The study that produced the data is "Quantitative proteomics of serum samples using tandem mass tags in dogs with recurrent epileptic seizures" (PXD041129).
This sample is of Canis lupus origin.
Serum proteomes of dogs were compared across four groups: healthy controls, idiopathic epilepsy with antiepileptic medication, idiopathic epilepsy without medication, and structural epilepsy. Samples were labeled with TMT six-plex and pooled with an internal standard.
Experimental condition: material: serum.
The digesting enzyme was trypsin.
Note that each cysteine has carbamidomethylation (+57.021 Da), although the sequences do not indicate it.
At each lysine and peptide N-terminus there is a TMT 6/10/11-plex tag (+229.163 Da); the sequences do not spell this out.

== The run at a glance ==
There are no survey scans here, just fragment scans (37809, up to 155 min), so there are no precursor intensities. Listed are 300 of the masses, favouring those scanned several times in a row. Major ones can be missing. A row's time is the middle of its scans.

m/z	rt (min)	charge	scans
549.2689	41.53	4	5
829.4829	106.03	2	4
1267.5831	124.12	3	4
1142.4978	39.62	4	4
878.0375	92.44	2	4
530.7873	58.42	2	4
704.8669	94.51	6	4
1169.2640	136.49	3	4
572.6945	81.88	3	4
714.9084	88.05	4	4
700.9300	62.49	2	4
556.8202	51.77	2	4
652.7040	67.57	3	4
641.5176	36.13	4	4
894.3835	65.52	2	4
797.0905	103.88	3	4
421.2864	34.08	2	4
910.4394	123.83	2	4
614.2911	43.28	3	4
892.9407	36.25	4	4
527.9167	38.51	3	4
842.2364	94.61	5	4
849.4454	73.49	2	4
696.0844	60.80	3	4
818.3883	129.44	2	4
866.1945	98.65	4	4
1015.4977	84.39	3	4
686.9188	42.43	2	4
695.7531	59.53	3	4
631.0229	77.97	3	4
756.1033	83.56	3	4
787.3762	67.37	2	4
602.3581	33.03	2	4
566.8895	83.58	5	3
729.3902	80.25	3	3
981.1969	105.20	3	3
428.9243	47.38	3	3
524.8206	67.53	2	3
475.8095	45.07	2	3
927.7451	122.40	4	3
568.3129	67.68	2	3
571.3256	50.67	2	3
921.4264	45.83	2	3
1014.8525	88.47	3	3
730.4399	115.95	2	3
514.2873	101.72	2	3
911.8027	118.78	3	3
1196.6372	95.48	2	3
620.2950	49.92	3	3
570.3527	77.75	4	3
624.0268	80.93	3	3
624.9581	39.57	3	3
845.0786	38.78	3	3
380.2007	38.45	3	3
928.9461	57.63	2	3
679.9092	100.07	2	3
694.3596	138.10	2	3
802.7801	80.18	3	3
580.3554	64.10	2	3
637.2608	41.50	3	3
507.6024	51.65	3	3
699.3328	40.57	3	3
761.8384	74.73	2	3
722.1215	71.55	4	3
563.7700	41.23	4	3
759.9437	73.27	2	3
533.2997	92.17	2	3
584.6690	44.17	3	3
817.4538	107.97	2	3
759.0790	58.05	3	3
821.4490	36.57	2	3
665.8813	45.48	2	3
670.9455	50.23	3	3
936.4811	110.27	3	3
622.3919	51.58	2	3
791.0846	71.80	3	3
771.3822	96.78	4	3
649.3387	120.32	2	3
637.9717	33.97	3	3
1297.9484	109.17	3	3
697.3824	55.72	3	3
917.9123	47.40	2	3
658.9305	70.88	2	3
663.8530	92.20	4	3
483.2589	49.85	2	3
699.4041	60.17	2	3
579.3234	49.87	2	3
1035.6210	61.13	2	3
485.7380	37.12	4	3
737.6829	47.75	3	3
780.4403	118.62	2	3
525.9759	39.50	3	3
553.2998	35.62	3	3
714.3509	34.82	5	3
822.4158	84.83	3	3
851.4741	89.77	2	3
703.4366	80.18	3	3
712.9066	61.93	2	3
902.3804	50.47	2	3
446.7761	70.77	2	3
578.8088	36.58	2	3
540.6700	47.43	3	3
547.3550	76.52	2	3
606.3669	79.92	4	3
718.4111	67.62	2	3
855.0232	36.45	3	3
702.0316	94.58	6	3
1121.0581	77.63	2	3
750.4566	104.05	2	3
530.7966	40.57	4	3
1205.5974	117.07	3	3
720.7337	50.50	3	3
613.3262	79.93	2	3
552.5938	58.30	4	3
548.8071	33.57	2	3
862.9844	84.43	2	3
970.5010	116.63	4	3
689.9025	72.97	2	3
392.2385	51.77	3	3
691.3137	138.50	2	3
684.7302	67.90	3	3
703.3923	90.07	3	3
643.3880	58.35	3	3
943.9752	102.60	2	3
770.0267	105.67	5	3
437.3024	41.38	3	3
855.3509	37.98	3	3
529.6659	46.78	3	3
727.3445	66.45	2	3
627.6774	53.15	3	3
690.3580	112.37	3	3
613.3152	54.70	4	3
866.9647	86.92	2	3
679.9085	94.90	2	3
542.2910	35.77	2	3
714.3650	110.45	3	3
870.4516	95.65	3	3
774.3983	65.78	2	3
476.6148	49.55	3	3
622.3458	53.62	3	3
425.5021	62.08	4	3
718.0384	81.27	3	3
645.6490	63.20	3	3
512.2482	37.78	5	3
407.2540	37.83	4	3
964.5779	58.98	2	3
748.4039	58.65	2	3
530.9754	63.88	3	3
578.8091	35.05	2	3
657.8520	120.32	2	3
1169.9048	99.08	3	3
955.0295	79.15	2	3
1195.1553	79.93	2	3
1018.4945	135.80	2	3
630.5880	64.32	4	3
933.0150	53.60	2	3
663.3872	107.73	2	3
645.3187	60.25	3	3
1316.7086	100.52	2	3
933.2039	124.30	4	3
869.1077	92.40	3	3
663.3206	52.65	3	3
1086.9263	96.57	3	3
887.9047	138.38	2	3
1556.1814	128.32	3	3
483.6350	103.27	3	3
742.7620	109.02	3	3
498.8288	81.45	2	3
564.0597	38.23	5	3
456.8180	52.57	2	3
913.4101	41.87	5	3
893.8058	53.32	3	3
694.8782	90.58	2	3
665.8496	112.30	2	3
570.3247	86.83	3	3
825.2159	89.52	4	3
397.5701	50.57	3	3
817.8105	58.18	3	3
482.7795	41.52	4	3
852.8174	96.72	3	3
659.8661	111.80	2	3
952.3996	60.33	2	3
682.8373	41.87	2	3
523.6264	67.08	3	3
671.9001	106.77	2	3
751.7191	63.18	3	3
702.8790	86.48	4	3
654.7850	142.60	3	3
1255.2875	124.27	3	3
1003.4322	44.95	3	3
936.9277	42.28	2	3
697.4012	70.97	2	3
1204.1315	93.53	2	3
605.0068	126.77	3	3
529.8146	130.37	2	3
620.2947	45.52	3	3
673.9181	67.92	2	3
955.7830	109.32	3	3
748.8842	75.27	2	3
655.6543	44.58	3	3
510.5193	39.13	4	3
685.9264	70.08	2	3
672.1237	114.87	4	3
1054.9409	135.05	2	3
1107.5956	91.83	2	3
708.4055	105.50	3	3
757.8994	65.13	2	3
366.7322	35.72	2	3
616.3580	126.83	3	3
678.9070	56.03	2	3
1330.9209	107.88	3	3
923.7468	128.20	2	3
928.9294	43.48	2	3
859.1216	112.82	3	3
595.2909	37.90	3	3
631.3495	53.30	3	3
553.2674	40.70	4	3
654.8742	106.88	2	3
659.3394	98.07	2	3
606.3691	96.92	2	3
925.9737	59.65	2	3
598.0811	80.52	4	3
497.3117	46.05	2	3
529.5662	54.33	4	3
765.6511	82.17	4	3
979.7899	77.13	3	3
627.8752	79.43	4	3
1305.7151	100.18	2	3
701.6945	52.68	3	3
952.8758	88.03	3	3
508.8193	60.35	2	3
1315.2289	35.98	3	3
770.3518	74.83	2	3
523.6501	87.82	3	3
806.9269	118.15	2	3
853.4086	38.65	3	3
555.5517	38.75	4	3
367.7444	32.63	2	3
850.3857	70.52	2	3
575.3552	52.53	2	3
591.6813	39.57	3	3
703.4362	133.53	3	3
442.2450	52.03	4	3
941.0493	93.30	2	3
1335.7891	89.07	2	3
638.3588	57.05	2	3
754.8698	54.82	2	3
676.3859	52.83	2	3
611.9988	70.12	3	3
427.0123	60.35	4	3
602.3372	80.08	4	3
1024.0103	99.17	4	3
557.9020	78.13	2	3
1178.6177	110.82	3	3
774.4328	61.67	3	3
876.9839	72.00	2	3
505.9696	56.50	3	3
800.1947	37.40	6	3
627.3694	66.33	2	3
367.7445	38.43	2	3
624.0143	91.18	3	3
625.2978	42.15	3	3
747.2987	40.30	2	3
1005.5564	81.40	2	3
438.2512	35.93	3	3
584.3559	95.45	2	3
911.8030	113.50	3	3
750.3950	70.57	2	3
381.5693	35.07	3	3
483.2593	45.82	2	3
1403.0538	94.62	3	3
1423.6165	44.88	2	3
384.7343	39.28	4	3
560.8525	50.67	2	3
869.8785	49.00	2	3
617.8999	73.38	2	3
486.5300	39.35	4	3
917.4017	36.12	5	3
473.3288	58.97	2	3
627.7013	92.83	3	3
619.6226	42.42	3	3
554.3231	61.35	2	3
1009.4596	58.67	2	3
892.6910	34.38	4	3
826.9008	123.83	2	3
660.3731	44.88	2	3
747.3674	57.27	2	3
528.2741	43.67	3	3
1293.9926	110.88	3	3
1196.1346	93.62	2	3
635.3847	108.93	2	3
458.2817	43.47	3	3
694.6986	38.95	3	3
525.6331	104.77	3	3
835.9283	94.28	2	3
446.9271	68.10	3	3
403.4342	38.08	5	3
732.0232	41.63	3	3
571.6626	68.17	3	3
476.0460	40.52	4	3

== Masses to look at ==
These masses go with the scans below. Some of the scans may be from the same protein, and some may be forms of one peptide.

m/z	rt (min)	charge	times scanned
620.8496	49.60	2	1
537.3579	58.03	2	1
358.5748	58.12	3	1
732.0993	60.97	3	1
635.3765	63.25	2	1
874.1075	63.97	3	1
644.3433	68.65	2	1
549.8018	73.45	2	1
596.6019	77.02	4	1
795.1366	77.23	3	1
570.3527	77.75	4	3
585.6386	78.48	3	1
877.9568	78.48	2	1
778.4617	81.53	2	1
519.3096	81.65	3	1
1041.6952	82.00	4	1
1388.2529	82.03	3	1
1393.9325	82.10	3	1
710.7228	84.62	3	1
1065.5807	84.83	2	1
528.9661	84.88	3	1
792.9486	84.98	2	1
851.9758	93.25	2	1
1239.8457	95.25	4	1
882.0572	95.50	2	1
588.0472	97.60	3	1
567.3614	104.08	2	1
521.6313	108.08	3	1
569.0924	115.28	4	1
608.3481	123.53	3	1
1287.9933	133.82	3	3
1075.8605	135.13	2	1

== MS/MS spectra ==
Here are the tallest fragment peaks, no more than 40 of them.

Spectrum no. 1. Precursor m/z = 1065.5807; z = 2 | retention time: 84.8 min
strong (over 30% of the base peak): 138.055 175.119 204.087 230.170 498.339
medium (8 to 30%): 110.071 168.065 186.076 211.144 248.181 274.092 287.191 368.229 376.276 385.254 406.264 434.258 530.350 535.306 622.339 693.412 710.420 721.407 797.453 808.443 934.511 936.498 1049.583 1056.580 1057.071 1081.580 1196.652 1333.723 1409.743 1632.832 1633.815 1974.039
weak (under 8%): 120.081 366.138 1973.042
Call: GFTSVSQIFHSPDLPIR
Estimated probability: 99%
Protein: Serpin family G member 1 (SERPING1, A0A8P0NZC4)
Identified fragments:
ion	m/z
y1	175.119
y3	385.254
y4	498.339
y6	710.420
y7	797.453
y8	934.511
y9	1081.580
y12	1409.743
b1	287.191
b2	434.258
b3	535.306
b4	622.339
b5	721.407
b6	808.443
b7	936.498
b8	1049.583
b9	1196.652
b10	1333.723
b13	1632.832
y3-17	368.229
a2	406.264
a5	693.412
parent-18^2	1056.580
parent-17^2	1057.071
int LP	211.144
imm(H)	110.071
imm(F)	120.081
intact tag	230.170

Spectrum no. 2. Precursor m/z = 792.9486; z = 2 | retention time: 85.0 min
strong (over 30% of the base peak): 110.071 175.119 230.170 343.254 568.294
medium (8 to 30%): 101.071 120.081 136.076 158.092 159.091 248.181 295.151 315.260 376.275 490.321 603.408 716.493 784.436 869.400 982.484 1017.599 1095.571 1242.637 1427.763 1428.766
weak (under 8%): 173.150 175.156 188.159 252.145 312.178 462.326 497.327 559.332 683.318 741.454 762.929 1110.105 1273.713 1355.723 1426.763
Call: LFLLWDQQHR
Estimated probability: 99%
Protein: Serpin family G member 1 (SERPING1, A0A8P0NZC4)
Identified fragments:
ion	m/z
y1	175.119
y2	312.178
y4	568.294
y5	683.318
y6	869.400
y7	982.484
y8	1095.571
y9	1242.637
b1	343.254
b2	490.321
b3	603.408
b4	716.493
b6	1017.599
b8	1273.713
y1-17	158.092
y2-17	295.151
a1	315.260
a2	462.326
parent-17^2	784.436
imm(Q)	101.071
imm(H)	110.071
imm(F)	120.081
imm(W)	159.091
intact tag	230.170

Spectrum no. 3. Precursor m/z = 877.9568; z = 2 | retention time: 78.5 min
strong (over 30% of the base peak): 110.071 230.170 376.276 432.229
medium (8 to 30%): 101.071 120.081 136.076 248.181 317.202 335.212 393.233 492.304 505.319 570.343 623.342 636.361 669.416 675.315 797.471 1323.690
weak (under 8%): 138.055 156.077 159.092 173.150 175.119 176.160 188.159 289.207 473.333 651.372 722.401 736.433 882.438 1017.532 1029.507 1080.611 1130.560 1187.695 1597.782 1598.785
Call: SN(deam)QDMLTVMEK
Estimated probability: 99%
Protein: Serpin family G member 1 (SERPING1, A0A8P0NZC4)
Identified fragments:
ion	m/z
y1	376.276
y2	505.319
y3	636.361
y9	1323.690
b1	317.202
b2	432.229
b4	675.315
a1	289.207
imm(Q)	101.071
intact tag	230.170

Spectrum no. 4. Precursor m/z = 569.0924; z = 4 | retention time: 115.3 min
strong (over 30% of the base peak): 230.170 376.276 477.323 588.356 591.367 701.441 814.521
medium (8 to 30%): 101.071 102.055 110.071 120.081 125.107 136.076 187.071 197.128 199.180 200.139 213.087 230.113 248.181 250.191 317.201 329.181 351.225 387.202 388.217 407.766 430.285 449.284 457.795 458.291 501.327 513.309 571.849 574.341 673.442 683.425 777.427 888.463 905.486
Call: SIASLLTQVLLGAGENTK
Estimated probability: 99%
Protein: Serpin family G member 1 (SERPING1, A0A8P0NZC4)
Identified fragments:
ion	m/z
y1	376.276
y2	477.323
y3	591.367
y5	777.427
y7	905.486
b1	317.201
b2	430.285
b3	501.327
b4	588.356
b5	701.441
b6	814.521
y3-17	574.341
y7-17	888.463
b5-18	683.425
a5	673.442
int GE	187.071
int TQ	230.113
int TQV	329.181
imm(Q)	101.071
imm(E)	102.055
intact tag	230.170

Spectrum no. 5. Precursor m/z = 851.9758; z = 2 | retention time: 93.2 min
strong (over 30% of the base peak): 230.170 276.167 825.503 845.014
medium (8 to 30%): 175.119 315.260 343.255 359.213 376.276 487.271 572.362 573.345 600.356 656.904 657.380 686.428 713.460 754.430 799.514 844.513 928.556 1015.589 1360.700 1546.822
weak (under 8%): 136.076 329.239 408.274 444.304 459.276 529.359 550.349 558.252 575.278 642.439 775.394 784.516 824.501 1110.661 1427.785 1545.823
Call: ITELLESLPSDTR
Estimated probability: 99%
Protein: Serpin family G member 1 (SERPING1, A0A8P0NZC4)
Identified fragments:
ion	m/z
y1	175.119
y2	276.167
y5	575.278
y7	775.394
y12	1360.700
b1	343.255
b2	444.304
b3	573.345
b4	686.428
b5	799.514
b6	928.556
b7	1015.589
b11	1427.785
y5-17	558.252
b8-18	1110.661
a1	315.260
intact tag	230.170

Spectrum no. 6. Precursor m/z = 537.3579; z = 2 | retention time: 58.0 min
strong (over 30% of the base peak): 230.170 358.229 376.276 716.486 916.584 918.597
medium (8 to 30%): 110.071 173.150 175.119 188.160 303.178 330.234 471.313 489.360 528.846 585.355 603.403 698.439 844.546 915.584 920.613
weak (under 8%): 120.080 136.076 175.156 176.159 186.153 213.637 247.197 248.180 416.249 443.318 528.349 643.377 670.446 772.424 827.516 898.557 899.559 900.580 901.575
Call: AGLGGLK
Estimated probability: 85%
Protein: Beta-1-syntrophin (SNTB1, A0A8C0MJ16)
Identified fragments:
ion	m/z
y1	376.276
y2	489.360
y4	603.403
y5	716.486
b2	358.229
b3	471.313
b5	585.355
b6	698.439
a2	330.234
a3	443.318
a6	670.446
parent-18^2	528.349
parent-17^2	528.846
intact tag	230.170

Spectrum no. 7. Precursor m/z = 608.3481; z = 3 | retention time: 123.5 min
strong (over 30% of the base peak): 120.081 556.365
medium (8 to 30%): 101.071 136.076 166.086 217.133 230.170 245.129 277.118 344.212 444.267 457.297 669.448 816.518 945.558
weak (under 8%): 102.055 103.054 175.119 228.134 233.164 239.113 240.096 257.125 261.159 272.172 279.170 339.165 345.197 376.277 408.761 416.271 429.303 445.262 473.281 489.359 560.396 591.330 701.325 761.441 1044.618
Call: NLVIFEVQQPFLF
Estimated probability: 99%
Protein: Serpin family G member 1 (SERPING1, A0A8P0NZC4)
Identified fragments:
ion	m/z
y1	166.086
y2	279.170
b1	344.212
b2	457.297
b3	556.365
b4	669.448
b5	816.518
b6	945.558
b7	1044.618
y2-18	261.159
a2	429.303
int PF-28	217.133
int VQ	228.134
int PF	245.129
int QQ	257.125
int FE	277.118
imm(Q)	101.071
imm(E)	102.055
imm(F)	120.081
intact tag	230.170

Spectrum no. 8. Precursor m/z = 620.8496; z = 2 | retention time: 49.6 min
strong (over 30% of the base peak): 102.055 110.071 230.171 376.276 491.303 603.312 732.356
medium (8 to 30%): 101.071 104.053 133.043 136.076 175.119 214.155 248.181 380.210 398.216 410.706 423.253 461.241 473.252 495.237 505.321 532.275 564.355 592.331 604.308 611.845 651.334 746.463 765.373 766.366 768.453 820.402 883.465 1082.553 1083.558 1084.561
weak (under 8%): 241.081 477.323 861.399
Call: no peptide assigned

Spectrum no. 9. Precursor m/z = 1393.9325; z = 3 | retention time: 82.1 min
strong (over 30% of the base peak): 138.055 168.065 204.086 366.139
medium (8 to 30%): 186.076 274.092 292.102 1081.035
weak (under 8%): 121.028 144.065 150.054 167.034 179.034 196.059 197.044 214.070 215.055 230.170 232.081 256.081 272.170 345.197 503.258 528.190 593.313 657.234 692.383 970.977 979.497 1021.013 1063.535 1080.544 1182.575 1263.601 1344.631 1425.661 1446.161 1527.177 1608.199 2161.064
Call: DTFVNASQSLYGSSPR, glycosylated (about 2222 Da of glycan, composition uncertain)
Estimated probability: 90%
Protein: Serpin family G member 1 (SERPING1, A0A8P0NZC4)
Identified fragments:
ion	m/z
y2	272.170
y5	503.258
b1	345.197
b3	593.313
b4	692.383
HexNAc fragment	138.055
HexNAc fragment	144.065
HexNAc-2H2O	168.065
HexNAc-H2O	186.076
HexNAc	204.086
NeuAc-H2O	274.092
NeuAc	292.102
HexHexNAc	366.139
Hex2HexNAc	528.190
HexHexNAcNeuAc	657.234
Y0^2	979.497
Y1^2	1081.035
Y2^2	1182.575
Y3^2	1263.601
Y4^2	1344.631
Y5^2	1425.661
Y1	2161.064
intact tag	230.170

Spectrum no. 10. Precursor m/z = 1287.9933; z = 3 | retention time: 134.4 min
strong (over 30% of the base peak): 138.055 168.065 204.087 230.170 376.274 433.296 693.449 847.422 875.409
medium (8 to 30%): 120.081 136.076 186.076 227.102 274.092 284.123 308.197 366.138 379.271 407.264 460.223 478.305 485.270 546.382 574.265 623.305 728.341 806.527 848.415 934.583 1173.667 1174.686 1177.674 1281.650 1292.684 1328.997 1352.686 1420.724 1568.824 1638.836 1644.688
Call: none found

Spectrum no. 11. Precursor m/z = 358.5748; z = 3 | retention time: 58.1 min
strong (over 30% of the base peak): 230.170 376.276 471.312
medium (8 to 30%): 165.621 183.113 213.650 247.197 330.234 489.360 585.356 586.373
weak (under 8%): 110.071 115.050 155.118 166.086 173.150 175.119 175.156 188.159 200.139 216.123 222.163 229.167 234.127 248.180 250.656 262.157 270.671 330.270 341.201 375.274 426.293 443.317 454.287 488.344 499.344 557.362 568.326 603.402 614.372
The same neutral mass as scan 6, at another charge and at about the same time. The peaks in common include that scan's b3, b5, y1, y2 and y4.
Call: AGLGGLK
Estimated probability: 85%
Protein: Beta-1-syntrophin (SNTB1, A0A8C0MJ16)
Identified fragments:
ion	m/z
y1	376.276
y2	489.360
y4	603.402
b3	471.312
b5	585.356
y4-17	586.373
a2	330.234
a3	443.317
a5	557.362
int GG	115.050
intact tag	230.170

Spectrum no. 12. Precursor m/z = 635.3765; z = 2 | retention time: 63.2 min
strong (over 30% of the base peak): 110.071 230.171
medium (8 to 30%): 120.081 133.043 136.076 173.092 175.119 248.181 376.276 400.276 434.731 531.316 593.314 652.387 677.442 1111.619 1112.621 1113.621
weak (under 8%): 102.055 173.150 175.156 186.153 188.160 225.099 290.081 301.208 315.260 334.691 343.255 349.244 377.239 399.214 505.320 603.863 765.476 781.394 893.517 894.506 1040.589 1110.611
Call: FTDSTLK
Estimated probability: 90%
Protein: Serpin family G member 1 (SERPING1, A0A8P0NZC4)
Identified fragments:
ion	m/z
y1	376.276
y4	677.442
y6	893.517
b1	377.239
b3	593.314
b5	781.394
a1	349.244
imm(F)	120.081
intact tag	230.171

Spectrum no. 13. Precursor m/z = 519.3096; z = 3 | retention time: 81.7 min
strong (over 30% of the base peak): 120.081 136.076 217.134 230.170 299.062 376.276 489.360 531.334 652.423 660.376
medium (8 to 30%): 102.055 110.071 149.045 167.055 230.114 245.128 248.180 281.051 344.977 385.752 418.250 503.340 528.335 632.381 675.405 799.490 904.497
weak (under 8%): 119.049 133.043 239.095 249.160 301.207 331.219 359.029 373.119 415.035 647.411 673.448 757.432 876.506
Call: TSLEPFYLK
Estimated probability: 99%
Protein: Serpin family G member 1 (SERPING1, A0A8P0NZC4)
Identified fragments:
ion	m/z
y1	376.276
y2	489.360
y3	652.423
y4	799.490
b1	331.219
b2	418.250
b3	531.334
b4	660.376
b5	757.432
b6	904.497
a3	503.340
a4	632.381
a6	876.506
int PF-28	217.134
int PF	245.128
imm(E)	102.055
imm(F)	120.081
imm(Y)	136.076
intact tag	230.170

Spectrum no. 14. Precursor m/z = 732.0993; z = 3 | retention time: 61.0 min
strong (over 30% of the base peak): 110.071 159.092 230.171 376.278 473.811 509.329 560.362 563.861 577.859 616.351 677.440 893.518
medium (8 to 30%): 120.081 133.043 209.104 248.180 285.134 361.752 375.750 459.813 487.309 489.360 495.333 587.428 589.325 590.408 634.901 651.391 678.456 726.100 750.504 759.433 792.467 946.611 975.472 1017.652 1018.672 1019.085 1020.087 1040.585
Compared with scan 12, the neutral mass is about 924.54 Da heavier. The peaks in common include scan 12's y1, y4 and y6.
Call: KYPVAHFTDSTLK
Estimated probability: 99%
Protein: Serpin family G member 1 (SERPING1, A0A8P0NZC4)
Identified fragments:
ion	m/z
y1	376.278
y2	489.360
y3	590.408
y4	677.440
y5	792.467
y6	893.518
y7	1040.585
y8^2	589.325
b1	587.428
b2^2	375.750
b4	946.611
b4^2	473.811
b5	1017.652
b5^2	509.329
b6^2	577.859
b7^2	651.391
b9^2	759.433
parent-18^3	726.100
int AH	209.104
int HF	285.134
imm(H)	110.071
imm(F)	120.081
intact tag	230.171

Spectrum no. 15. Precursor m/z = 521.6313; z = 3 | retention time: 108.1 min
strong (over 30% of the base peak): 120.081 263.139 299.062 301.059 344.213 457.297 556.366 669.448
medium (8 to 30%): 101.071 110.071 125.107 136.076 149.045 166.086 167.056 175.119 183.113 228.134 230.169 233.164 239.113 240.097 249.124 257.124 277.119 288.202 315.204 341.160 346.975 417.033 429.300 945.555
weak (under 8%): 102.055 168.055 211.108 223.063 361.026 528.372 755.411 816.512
Compared with scan 7, the neutral mass is about 260.15 Da lighter. Shared peaks include that scan's b1, b2, b3, b4, b5, b6 and y1.
Call: NLVIFEVQQPF
Estimated probability: 99%
Protein: Serpin family G member 1 (SERPING1, A0A8P0NZC4)
Identified fragments:
ion	m/z
y1	166.086
y2	263.139
b1	344.213
b2	457.297
b3	556.366
b4	669.448
b5	816.512
b6	945.555
a2	429.300
a3	528.372
int VQ	228.134
int FE-28	249.124
int QQ	257.124
int FE	277.119
imm(Q)	101.071
imm(E)	102.055
imm(F)	120.081
intact tag	230.169

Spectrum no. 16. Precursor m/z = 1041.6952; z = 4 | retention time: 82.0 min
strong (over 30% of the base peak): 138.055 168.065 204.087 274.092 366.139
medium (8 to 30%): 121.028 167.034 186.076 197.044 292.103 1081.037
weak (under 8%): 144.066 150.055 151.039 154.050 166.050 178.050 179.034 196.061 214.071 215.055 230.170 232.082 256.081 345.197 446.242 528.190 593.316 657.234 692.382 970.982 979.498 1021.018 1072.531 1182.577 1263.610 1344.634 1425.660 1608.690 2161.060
Call: DTFVN(HexNAc4Hex5NeuAc2)ASQSLYGSSPR picked at isotope +1
Estimated probability: 90%
Protein: Serpin family G member 1 (SERPING1, A0A8P0NZC4)
Identified fragments:
ion	m/z
b1	345.197
b2	446.242
b3	593.316
b4	692.382
HexNAc fragment	138.055
HexNAc fragment	144.066
HexNAc-2H2O	168.065
HexNAc-H2O	186.076
HexNAc	204.087
NeuAc-H2O	274.092
NeuAc	292.103
HexHexNAc	366.139
Hex2HexNAc	528.190
HexHexNAcNeuAc	657.234
Y0^2	979.498
Y1^2	1081.037
Y2^2	1182.577
Y3^2	1263.610
Y4^2	1344.634
Y5^2	1425.660
Y1	2161.060
intact tag	230.170

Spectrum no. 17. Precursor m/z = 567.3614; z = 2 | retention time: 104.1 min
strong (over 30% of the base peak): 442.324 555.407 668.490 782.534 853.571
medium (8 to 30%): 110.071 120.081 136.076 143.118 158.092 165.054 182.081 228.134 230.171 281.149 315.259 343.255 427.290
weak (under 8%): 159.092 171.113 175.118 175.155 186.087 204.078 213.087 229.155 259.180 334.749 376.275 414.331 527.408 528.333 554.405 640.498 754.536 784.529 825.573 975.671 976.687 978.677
Call: LVLLNAVY
Estimated probability: 99%
Protein: Serpin family G member 1 (SERPING1, A0A8P0NZC4)
Identified fragments:
ion	m/z
y1	182.081
y2	281.149
b1	343.255
b2	442.324
b3	555.407
b4	668.490
b5	782.534
b6	853.571
a1	315.259
a2	414.331
a3	527.408
a4	640.498
a5	754.536
a6	825.573
int AV-28	143.118
int NA-28	158.092
int AV	171.113
int NA	186.087
int LN	228.134
imm(Y)	136.076
intact tag	230.171

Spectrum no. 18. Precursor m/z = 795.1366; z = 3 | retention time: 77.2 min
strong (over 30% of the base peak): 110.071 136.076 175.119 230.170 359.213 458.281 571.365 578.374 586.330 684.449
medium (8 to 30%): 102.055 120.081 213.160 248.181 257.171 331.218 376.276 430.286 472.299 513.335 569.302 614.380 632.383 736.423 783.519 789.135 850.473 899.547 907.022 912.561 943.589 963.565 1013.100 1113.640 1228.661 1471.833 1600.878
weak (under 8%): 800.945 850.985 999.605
Call: EVLLVESGGDLVKPGGSLR
Estimated probability: 99%
Protein: Ig-like domain-containing protein (A0A8C0NNC9)
Identified fragments:
ion	m/z
y1	175.119
y6	586.330
y7	943.589
y7^2	472.299
y9^2	578.374
y13	1471.833
y13^2	736.423
y14	1600.878
y14^2	800.945
y15^2	850.473
y16^2	907.022
y17^2	963.565
y18^2	1013.100
b1	359.213
b2	458.281
b3	571.365
b4	684.449
b5	783.519
b6	912.561
b9	1113.640
b10	1228.661
b13^2	899.547
y6-17	569.302
a1	331.218
a2	430.286
parent-18^3	789.135
int VL	213.160
imm(E)	102.055
intact tag	230.170

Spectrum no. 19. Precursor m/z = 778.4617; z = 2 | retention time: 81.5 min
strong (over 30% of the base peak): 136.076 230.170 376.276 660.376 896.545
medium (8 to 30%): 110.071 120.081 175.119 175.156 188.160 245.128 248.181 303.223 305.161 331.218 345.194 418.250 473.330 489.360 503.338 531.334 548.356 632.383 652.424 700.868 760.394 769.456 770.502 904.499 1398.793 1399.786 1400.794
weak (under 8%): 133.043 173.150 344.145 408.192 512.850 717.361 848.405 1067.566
The same neutral mass as scan 13, in a different charge state and at about the same time. Shared peaks include scan 13's b1, b2, b3, b4, b6, y1, y2 and y3.
Call: TSLEPFYLK
Estimated probability: 99%
Protein: Serpin family G member 1 (SERPING1, A0A8P0NZC4)
Identified fragments:
ion	m/z
y1	376.276
y2	489.360
y3	652.424
y5	896.545
b1	331.218
b2	418.250
b3	531.334
b4	660.376
b6	904.499
b7	1067.566
a1	303.223
a3	503.338
a4	632.383
parent-18^2	769.456
int PF	245.128
int PFY	408.192
imm(F)	120.081
imm(Y)	136.076
intact tag	230.170

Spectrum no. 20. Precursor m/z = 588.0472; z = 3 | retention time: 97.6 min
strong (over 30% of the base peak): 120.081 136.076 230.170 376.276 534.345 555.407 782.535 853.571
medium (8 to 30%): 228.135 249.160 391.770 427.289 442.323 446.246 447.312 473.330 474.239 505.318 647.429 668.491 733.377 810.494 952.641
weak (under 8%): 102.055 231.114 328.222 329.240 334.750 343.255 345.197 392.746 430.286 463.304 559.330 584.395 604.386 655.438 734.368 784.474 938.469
Compared with scan 17, the neutral mass is about 628.41 Da heavier. The peaks in common include scan 17's b1, b2, b3, b4, b5 and b6. Moved by the same mass: that scan's y1 to 810.494 (y5 here).
Call: LVLLNAVYLSAK
Estimated probability: 99%
Protein: Serpin family G member 1 (SERPING1, A0A8P0NZC4)
Identified fragments:
ion	m/z
y1	376.276
y2	447.312
y3	534.345
y4	647.429
y5	810.494
b1	343.255
b2	442.323
b3	555.407
b4	668.491
b5	782.535
b6	853.571
b7	952.641
y2-17	430.286
int LN	228.135
imm(Y)	136.076
intact tag	230.170

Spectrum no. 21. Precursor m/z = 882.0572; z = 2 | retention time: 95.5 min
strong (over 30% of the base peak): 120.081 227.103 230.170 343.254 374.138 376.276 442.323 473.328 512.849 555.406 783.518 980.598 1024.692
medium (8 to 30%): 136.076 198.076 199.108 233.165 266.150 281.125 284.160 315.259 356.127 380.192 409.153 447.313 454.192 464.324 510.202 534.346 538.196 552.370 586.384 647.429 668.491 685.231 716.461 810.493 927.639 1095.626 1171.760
Relative to scan 20, this peptide measures about 0.98 Da heavier. Recurring here: that scan's b2, b3, b4, y1, y2, y3, y4 and y5. Shifted by that mass: scan 20's b5 to 783.518.
Call: LVLLN(deam)AVYLSAK
Estimated probability: 99%
Protein: Serpin family G member 1 (SERPING1, A0A8P0NZC4)
Identified fragments:
ion	m/z
y1	376.276
y2	447.313
y3	534.346
y4	647.429
y5	810.493
y7	980.598
y8	1095.626
b1	343.254
b2	442.323
b3	555.406
b4	668.491
b5	783.518
a1	315.259
imm(Y)	136.076
intact tag	230.170

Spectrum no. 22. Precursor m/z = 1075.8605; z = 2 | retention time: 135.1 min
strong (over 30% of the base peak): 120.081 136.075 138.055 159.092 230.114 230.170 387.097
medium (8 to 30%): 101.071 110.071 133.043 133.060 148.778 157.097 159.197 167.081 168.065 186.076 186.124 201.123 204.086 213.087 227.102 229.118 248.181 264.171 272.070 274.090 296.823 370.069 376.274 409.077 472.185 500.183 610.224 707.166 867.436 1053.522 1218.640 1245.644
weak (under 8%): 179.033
Call: unassigned

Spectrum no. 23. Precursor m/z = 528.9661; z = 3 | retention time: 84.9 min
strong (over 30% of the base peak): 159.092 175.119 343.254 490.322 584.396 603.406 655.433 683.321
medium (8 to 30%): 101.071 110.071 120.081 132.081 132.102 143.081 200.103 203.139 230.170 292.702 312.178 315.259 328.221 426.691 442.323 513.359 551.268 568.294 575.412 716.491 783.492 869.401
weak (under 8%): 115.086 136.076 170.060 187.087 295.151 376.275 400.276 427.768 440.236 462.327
The same neutral mass as scan 2, in a different charge state and at about the same time. Recurring here: scan 2's b2, b3, b4, y1, y2, y4, y5 and y6.
Call: LFLLWDQQHR
Estimated probability: 99%
Protein: Serpin family G member 1 (SERPING1, A0A8P0NZC4)
Identified fragments:
ion	m/z
y1	175.119
y2	312.178
y3	440.236
y4	568.294
y5	683.321
y6	869.401
b1	343.254
b2	490.322
b3	603.406
b4	716.491
y2-17	295.151
y4-17	551.268
y6-17^2	426.691
a1	315.259
a2	462.327
a3	575.412
imm(Q)	101.071
imm(H)	110.071
imm(F)	120.081
imm(W)	159.092
intact tag	230.170

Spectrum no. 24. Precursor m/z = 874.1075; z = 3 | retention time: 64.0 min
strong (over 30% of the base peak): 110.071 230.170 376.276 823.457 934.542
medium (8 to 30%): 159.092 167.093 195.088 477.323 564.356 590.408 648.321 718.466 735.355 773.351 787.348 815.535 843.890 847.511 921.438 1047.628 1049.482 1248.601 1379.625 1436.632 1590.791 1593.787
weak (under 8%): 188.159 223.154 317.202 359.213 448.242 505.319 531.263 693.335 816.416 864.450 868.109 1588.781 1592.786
Call: SMAESWQGGSEGHISEGAITK
Estimated probability: 99%
Protein: Serpin family G member 1 (SERPING1, A0A8P0NZC4)
Identified fragments:
ion	m/z
y1	376.276
y2	477.323
y3	590.408
y5	718.466
y6	847.511
y7	934.542
y8	1047.628
b1	317.202
b2	448.242
b4	648.321
b5	735.355
b6	921.438
b7	1049.482
b12	1436.632
b13^2	787.348
b14^2	843.890
parent-18^3	868.109
int GH-28	167.093
int GH	195.088
imm(H)	110.071
imm(W)	159.092
intact tag	230.170

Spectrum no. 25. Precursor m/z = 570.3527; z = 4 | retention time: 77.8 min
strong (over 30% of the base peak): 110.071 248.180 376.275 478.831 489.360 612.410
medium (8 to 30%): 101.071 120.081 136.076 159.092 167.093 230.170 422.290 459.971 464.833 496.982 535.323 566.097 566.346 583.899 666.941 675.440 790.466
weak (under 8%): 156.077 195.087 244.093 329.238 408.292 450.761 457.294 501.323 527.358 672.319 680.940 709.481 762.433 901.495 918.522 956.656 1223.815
Call: none found

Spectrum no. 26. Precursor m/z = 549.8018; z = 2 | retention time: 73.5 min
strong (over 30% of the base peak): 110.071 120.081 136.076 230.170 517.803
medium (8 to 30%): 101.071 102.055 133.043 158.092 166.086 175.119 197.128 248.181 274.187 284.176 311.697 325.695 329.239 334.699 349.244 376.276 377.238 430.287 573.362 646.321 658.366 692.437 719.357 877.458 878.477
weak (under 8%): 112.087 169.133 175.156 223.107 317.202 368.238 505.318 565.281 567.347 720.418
Call: FPVFM(ox)GR
Estimated probability: 95%
Protein: Serpin family G member 1 (SERPING1, A0A8P0NZC4)
Identified fragments:
ion	m/z
y1	175.119
b1	377.238
b3	573.362
b4	720.418
y1-17	158.092
y6-64	658.366
a1	349.244
a4	692.437
parent-64^2	517.803
imm(R-17)	112.087
imm(F)	120.081
intact tag	230.170

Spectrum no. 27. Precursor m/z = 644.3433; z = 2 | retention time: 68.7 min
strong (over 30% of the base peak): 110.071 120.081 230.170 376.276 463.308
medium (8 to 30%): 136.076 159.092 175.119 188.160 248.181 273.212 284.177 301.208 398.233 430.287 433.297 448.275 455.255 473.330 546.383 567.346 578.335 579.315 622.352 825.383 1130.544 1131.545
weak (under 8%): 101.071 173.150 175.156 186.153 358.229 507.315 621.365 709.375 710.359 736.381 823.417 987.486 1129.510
Call: AFMMN(deam)SK
Estimated probability: 99%
Protein: Serpin family G member 1 (SERPING1, A0A8P0NZC4)
Identified fragments:
ion	m/z
y1	376.276
y2	463.308
y3	578.335
y4	709.375
y6	987.486
b1	301.208
b2	448.275
b3	579.315
b4	710.359
b5	825.383
a1	273.212
imm(F)	120.081
intact tag	230.170

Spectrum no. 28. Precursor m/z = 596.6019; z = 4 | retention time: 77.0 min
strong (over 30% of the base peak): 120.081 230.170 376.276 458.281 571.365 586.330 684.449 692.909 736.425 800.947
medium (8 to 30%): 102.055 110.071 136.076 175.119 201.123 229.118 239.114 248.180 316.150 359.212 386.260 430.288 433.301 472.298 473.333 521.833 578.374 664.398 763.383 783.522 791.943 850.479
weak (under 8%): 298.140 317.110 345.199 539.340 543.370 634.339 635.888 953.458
Same neutral mass as scan 18, in a different charge state and at about the same time. The peaks in common include that scan's b5, y1, y6, y7^2, y9^2, y13^2, y14^2 and y15^2.
Call: EVLLVESGGDLVKPGGSLR
Estimated probability: 99%
Protein: Ig-like domain-containing protein (A0A8C0NNC9)
Identified fragments:
ion	m/z
y1	175.119
y6	586.330
y7^2	472.298
y8^2	521.833
y9^2	578.374
y10^2	635.888
y11^2	664.398
y12^2	692.909
y13^2	736.425
y14^2	800.947
y15^2	850.479
b1	359.212
b2	458.281
b3	571.365
b4	684.449
b5	783.522
y14-18^2	791.943
a2	430.288
a3	543.370
int SL	201.123
int VE	229.118
int VES-18	298.140
int VES	316.150
int SGGD	317.110
imm(E)	102.055
intact tag	230.170

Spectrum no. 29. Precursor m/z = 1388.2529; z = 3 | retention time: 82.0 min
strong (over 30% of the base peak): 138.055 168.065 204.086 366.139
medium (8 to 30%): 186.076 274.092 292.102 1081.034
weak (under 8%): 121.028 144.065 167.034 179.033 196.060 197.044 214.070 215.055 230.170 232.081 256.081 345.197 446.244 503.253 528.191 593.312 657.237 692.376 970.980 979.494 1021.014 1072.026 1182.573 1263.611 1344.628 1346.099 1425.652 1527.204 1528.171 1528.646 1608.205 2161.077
Call: DTFVN(HexNAc4Hex5NeuAc2)ASQSLYGSSPR
Estimated probability: 90%
Protein: Serpin family G member 1 (SERPING1, A0A8P0NZC4)
Identified fragments:
ion	m/z
y5	503.253
b1	345.197
b2	446.244
b3	593.312
b4	692.376
HexNAc fragment	138.055
HexNAc fragment	144.065
HexNAc-2H2O	168.065
HexNAc-H2O	186.076
HexNAc	204.086
NeuAc-H2O	274.092
NeuAc	292.102
HexHexNAc	366.139
Hex2HexNAc	528.191
HexHexNAcNeuAc	657.237
Y0^2	979.494
Y1^2	1081.034
Y2^2	1182.573
Y4^2	1344.628
Y5^2	1425.652
intact tag	230.170

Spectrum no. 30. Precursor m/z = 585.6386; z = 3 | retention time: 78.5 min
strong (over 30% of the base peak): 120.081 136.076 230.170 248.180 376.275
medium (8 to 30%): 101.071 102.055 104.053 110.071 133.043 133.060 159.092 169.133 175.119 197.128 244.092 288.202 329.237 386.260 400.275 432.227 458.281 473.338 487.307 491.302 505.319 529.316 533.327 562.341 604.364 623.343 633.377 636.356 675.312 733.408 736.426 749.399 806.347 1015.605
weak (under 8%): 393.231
The same neutral mass as scan 3, at another charge and at about the same time. Shared peaks include that scan's b2, b4, y1, y2 and y3.
Call: SN(deam)QDMLTVMEK
Estimated probability: 95%
Protein: Serpin family G member 1 (SERPING1, A0A8P0NZC4)
Identified fragments:
ion	m/z
y1	376.275
y2	505.319
y3	636.356
b2	432.227
b4	675.312
b5	806.347
y2-18	487.307
imm(Q)	101.071
imm(E)	102.055
imm(M)	104.053
intact tag	230.170

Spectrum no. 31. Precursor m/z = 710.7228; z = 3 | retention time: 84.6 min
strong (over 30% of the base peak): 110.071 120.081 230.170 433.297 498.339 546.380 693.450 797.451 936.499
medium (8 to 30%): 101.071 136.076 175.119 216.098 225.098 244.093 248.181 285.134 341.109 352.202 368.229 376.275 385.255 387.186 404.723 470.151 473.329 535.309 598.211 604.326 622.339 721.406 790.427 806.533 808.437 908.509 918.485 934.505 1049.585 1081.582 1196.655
The same neutral mass as scan 1, in a different charge state and at about the same time. The peaks in common include scan 1's b8, b9, y1, y3, y4, y7, y8 and y9.
Call: GFTSVSQIFHSPDLPIR
Estimated probability: 99%
Protein: Serpin family G member 1 (SERPING1, A0A8P0NZC4)
Identified fragments:
ion	m/z
y1	175.119
y3	385.255
y4	498.339
y7	797.451
y8	934.505
y9	1081.582
b3	535.309
b4	622.339
b5	721.406
b6	808.437
b7	936.499
b8	1049.585
b9	1196.655
y3-17	368.229
b4-18	604.326
b6-18	790.427
b7-18	918.485
a7	908.509
int SQ	216.098
int HS	225.098
int FH	285.134
imm(Q)	101.071
imm(H)	110.071
imm(F)	120.081
intact tag	230.170

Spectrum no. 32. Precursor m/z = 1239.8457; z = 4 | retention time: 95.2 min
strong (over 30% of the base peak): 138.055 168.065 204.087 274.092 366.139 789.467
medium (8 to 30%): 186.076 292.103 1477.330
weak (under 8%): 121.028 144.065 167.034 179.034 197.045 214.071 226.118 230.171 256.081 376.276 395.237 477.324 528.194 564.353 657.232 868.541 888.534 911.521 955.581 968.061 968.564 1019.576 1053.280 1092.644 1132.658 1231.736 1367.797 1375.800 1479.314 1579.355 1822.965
Call: VGQLQLSHN(HexNAc4Hex5NeuAc2)LSLVIMVPQSTK picked at isotope +1
Estimated probability: 90%
Protein: Serpin family G member 1 (SERPING1, A0A8P0NZC4)
Identified fragments:
ion	m/z
y1	376.276
y2	477.324
y3	564.353
y5	789.467
y5^2	395.237
y6	888.534
y7	1019.576
y8	1132.658
y9	1231.736
b6	868.541
b7	955.581
b8	1092.644
HexNAc fragment	138.055
HexNAc fragment	144.065
HexNAc-2H2O	168.065
HexNAc-H2O	186.076
HexNAc	204.087
NeuAc-H2O	274.092
NeuAc	292.103
HexHexNAc	366.139
Hex2HexNAc	528.194
HexHexNAcNeuAc	657.232
Y0^2	1375.800
Y1^2	1477.330
int PQ	226.118
intact tag	230.171

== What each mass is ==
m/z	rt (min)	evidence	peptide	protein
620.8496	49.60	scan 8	no label	-
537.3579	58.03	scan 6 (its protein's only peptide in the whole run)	AGLGGLK	SNTB1 (rests on one peptide)
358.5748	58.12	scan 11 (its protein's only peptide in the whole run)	AGLGGLK	SNTB1 (rests on one peptide)
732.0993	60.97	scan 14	KYPVAHFTDSTLK	SERPING1
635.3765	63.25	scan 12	FTDSTLK	SERPING1
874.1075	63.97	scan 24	SMAESWQGGSEGHISEGAITK	SERPING1
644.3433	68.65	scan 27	AFMMN(deam)SK	SERPING1
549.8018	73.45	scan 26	FPVFM(ox)GR	SERPING1
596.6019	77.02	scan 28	EVLLVESGGDLVKPGGSLR	Ig-like domain-containing protein (A0A8C0NNC9)
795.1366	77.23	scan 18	EVLLVESGGDLVKPGGSLR	Ig-like domain-containing protein (A0A8C0NNC9)
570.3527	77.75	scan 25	no label	-
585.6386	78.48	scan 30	SN(deam)QDMLTVMEK	SERPING1
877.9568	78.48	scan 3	SN(deam)QDMLTVMEK	SERPING1
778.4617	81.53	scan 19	TSLEPFYLK	SERPING1
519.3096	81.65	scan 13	TSLEPFYLK	SERPING1
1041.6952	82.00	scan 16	DTFVN(HexNAc4Hex5NeuAc2)ASQSLYGSSPR picked at isotope +1	SERPING1
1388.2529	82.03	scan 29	DTFVN(HexNAc4Hex5NeuAc2)ASQSLYGSSPR	SERPING1
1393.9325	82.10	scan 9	DTFVNASQSLYGSSPR carrying about 2222 Da of N-glycan of unsettled composition	SERPING1
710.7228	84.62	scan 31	GFTSVSQIFHSPDLPIR	SERPING1
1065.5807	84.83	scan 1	GFTSVSQIFHSPDLPIR	SERPING1
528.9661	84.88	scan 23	LFLLWDQQHR	SERPING1
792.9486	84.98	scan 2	LFLLWDQQHR	SERPING1
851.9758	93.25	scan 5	ITELLESLPSDTR	SERPING1
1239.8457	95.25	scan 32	VGQLQLSHN(HexNAc4Hex5NeuAc2)LSLVIMVPQSTK picked at isotope +1	SERPING1
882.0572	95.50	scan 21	LVLLN(deam)AVYLSAK	SERPING1
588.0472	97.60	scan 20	LVLLNAVYLSAK	SERPING1
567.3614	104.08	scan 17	LVLLNAVY	SERPING1
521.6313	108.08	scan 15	NLVIFEVQQPF	SERPING1
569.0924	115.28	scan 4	SIASLLTQVLLGAGENTK	SERPING1
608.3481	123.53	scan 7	NLVIFEVQQPFLF	SERPING1
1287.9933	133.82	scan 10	no label	-
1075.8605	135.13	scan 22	no label	-

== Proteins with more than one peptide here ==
- Scans 1, 2, 3, 4, 5, 7, 9, 12, 13, 14, 15, 16, 17, 19, 20, 21, 23, 24, 26, 27, 29, 30, 31 and 32: 17 peptides of Serpin family G member 1 (SERPING1, A0A8P0NZC4). These scans cover residues 181-201, 301-318, 345-377, 402-426, 436-444, 450-469, 472-492, 533-543 and 595-622 of its 628 residues.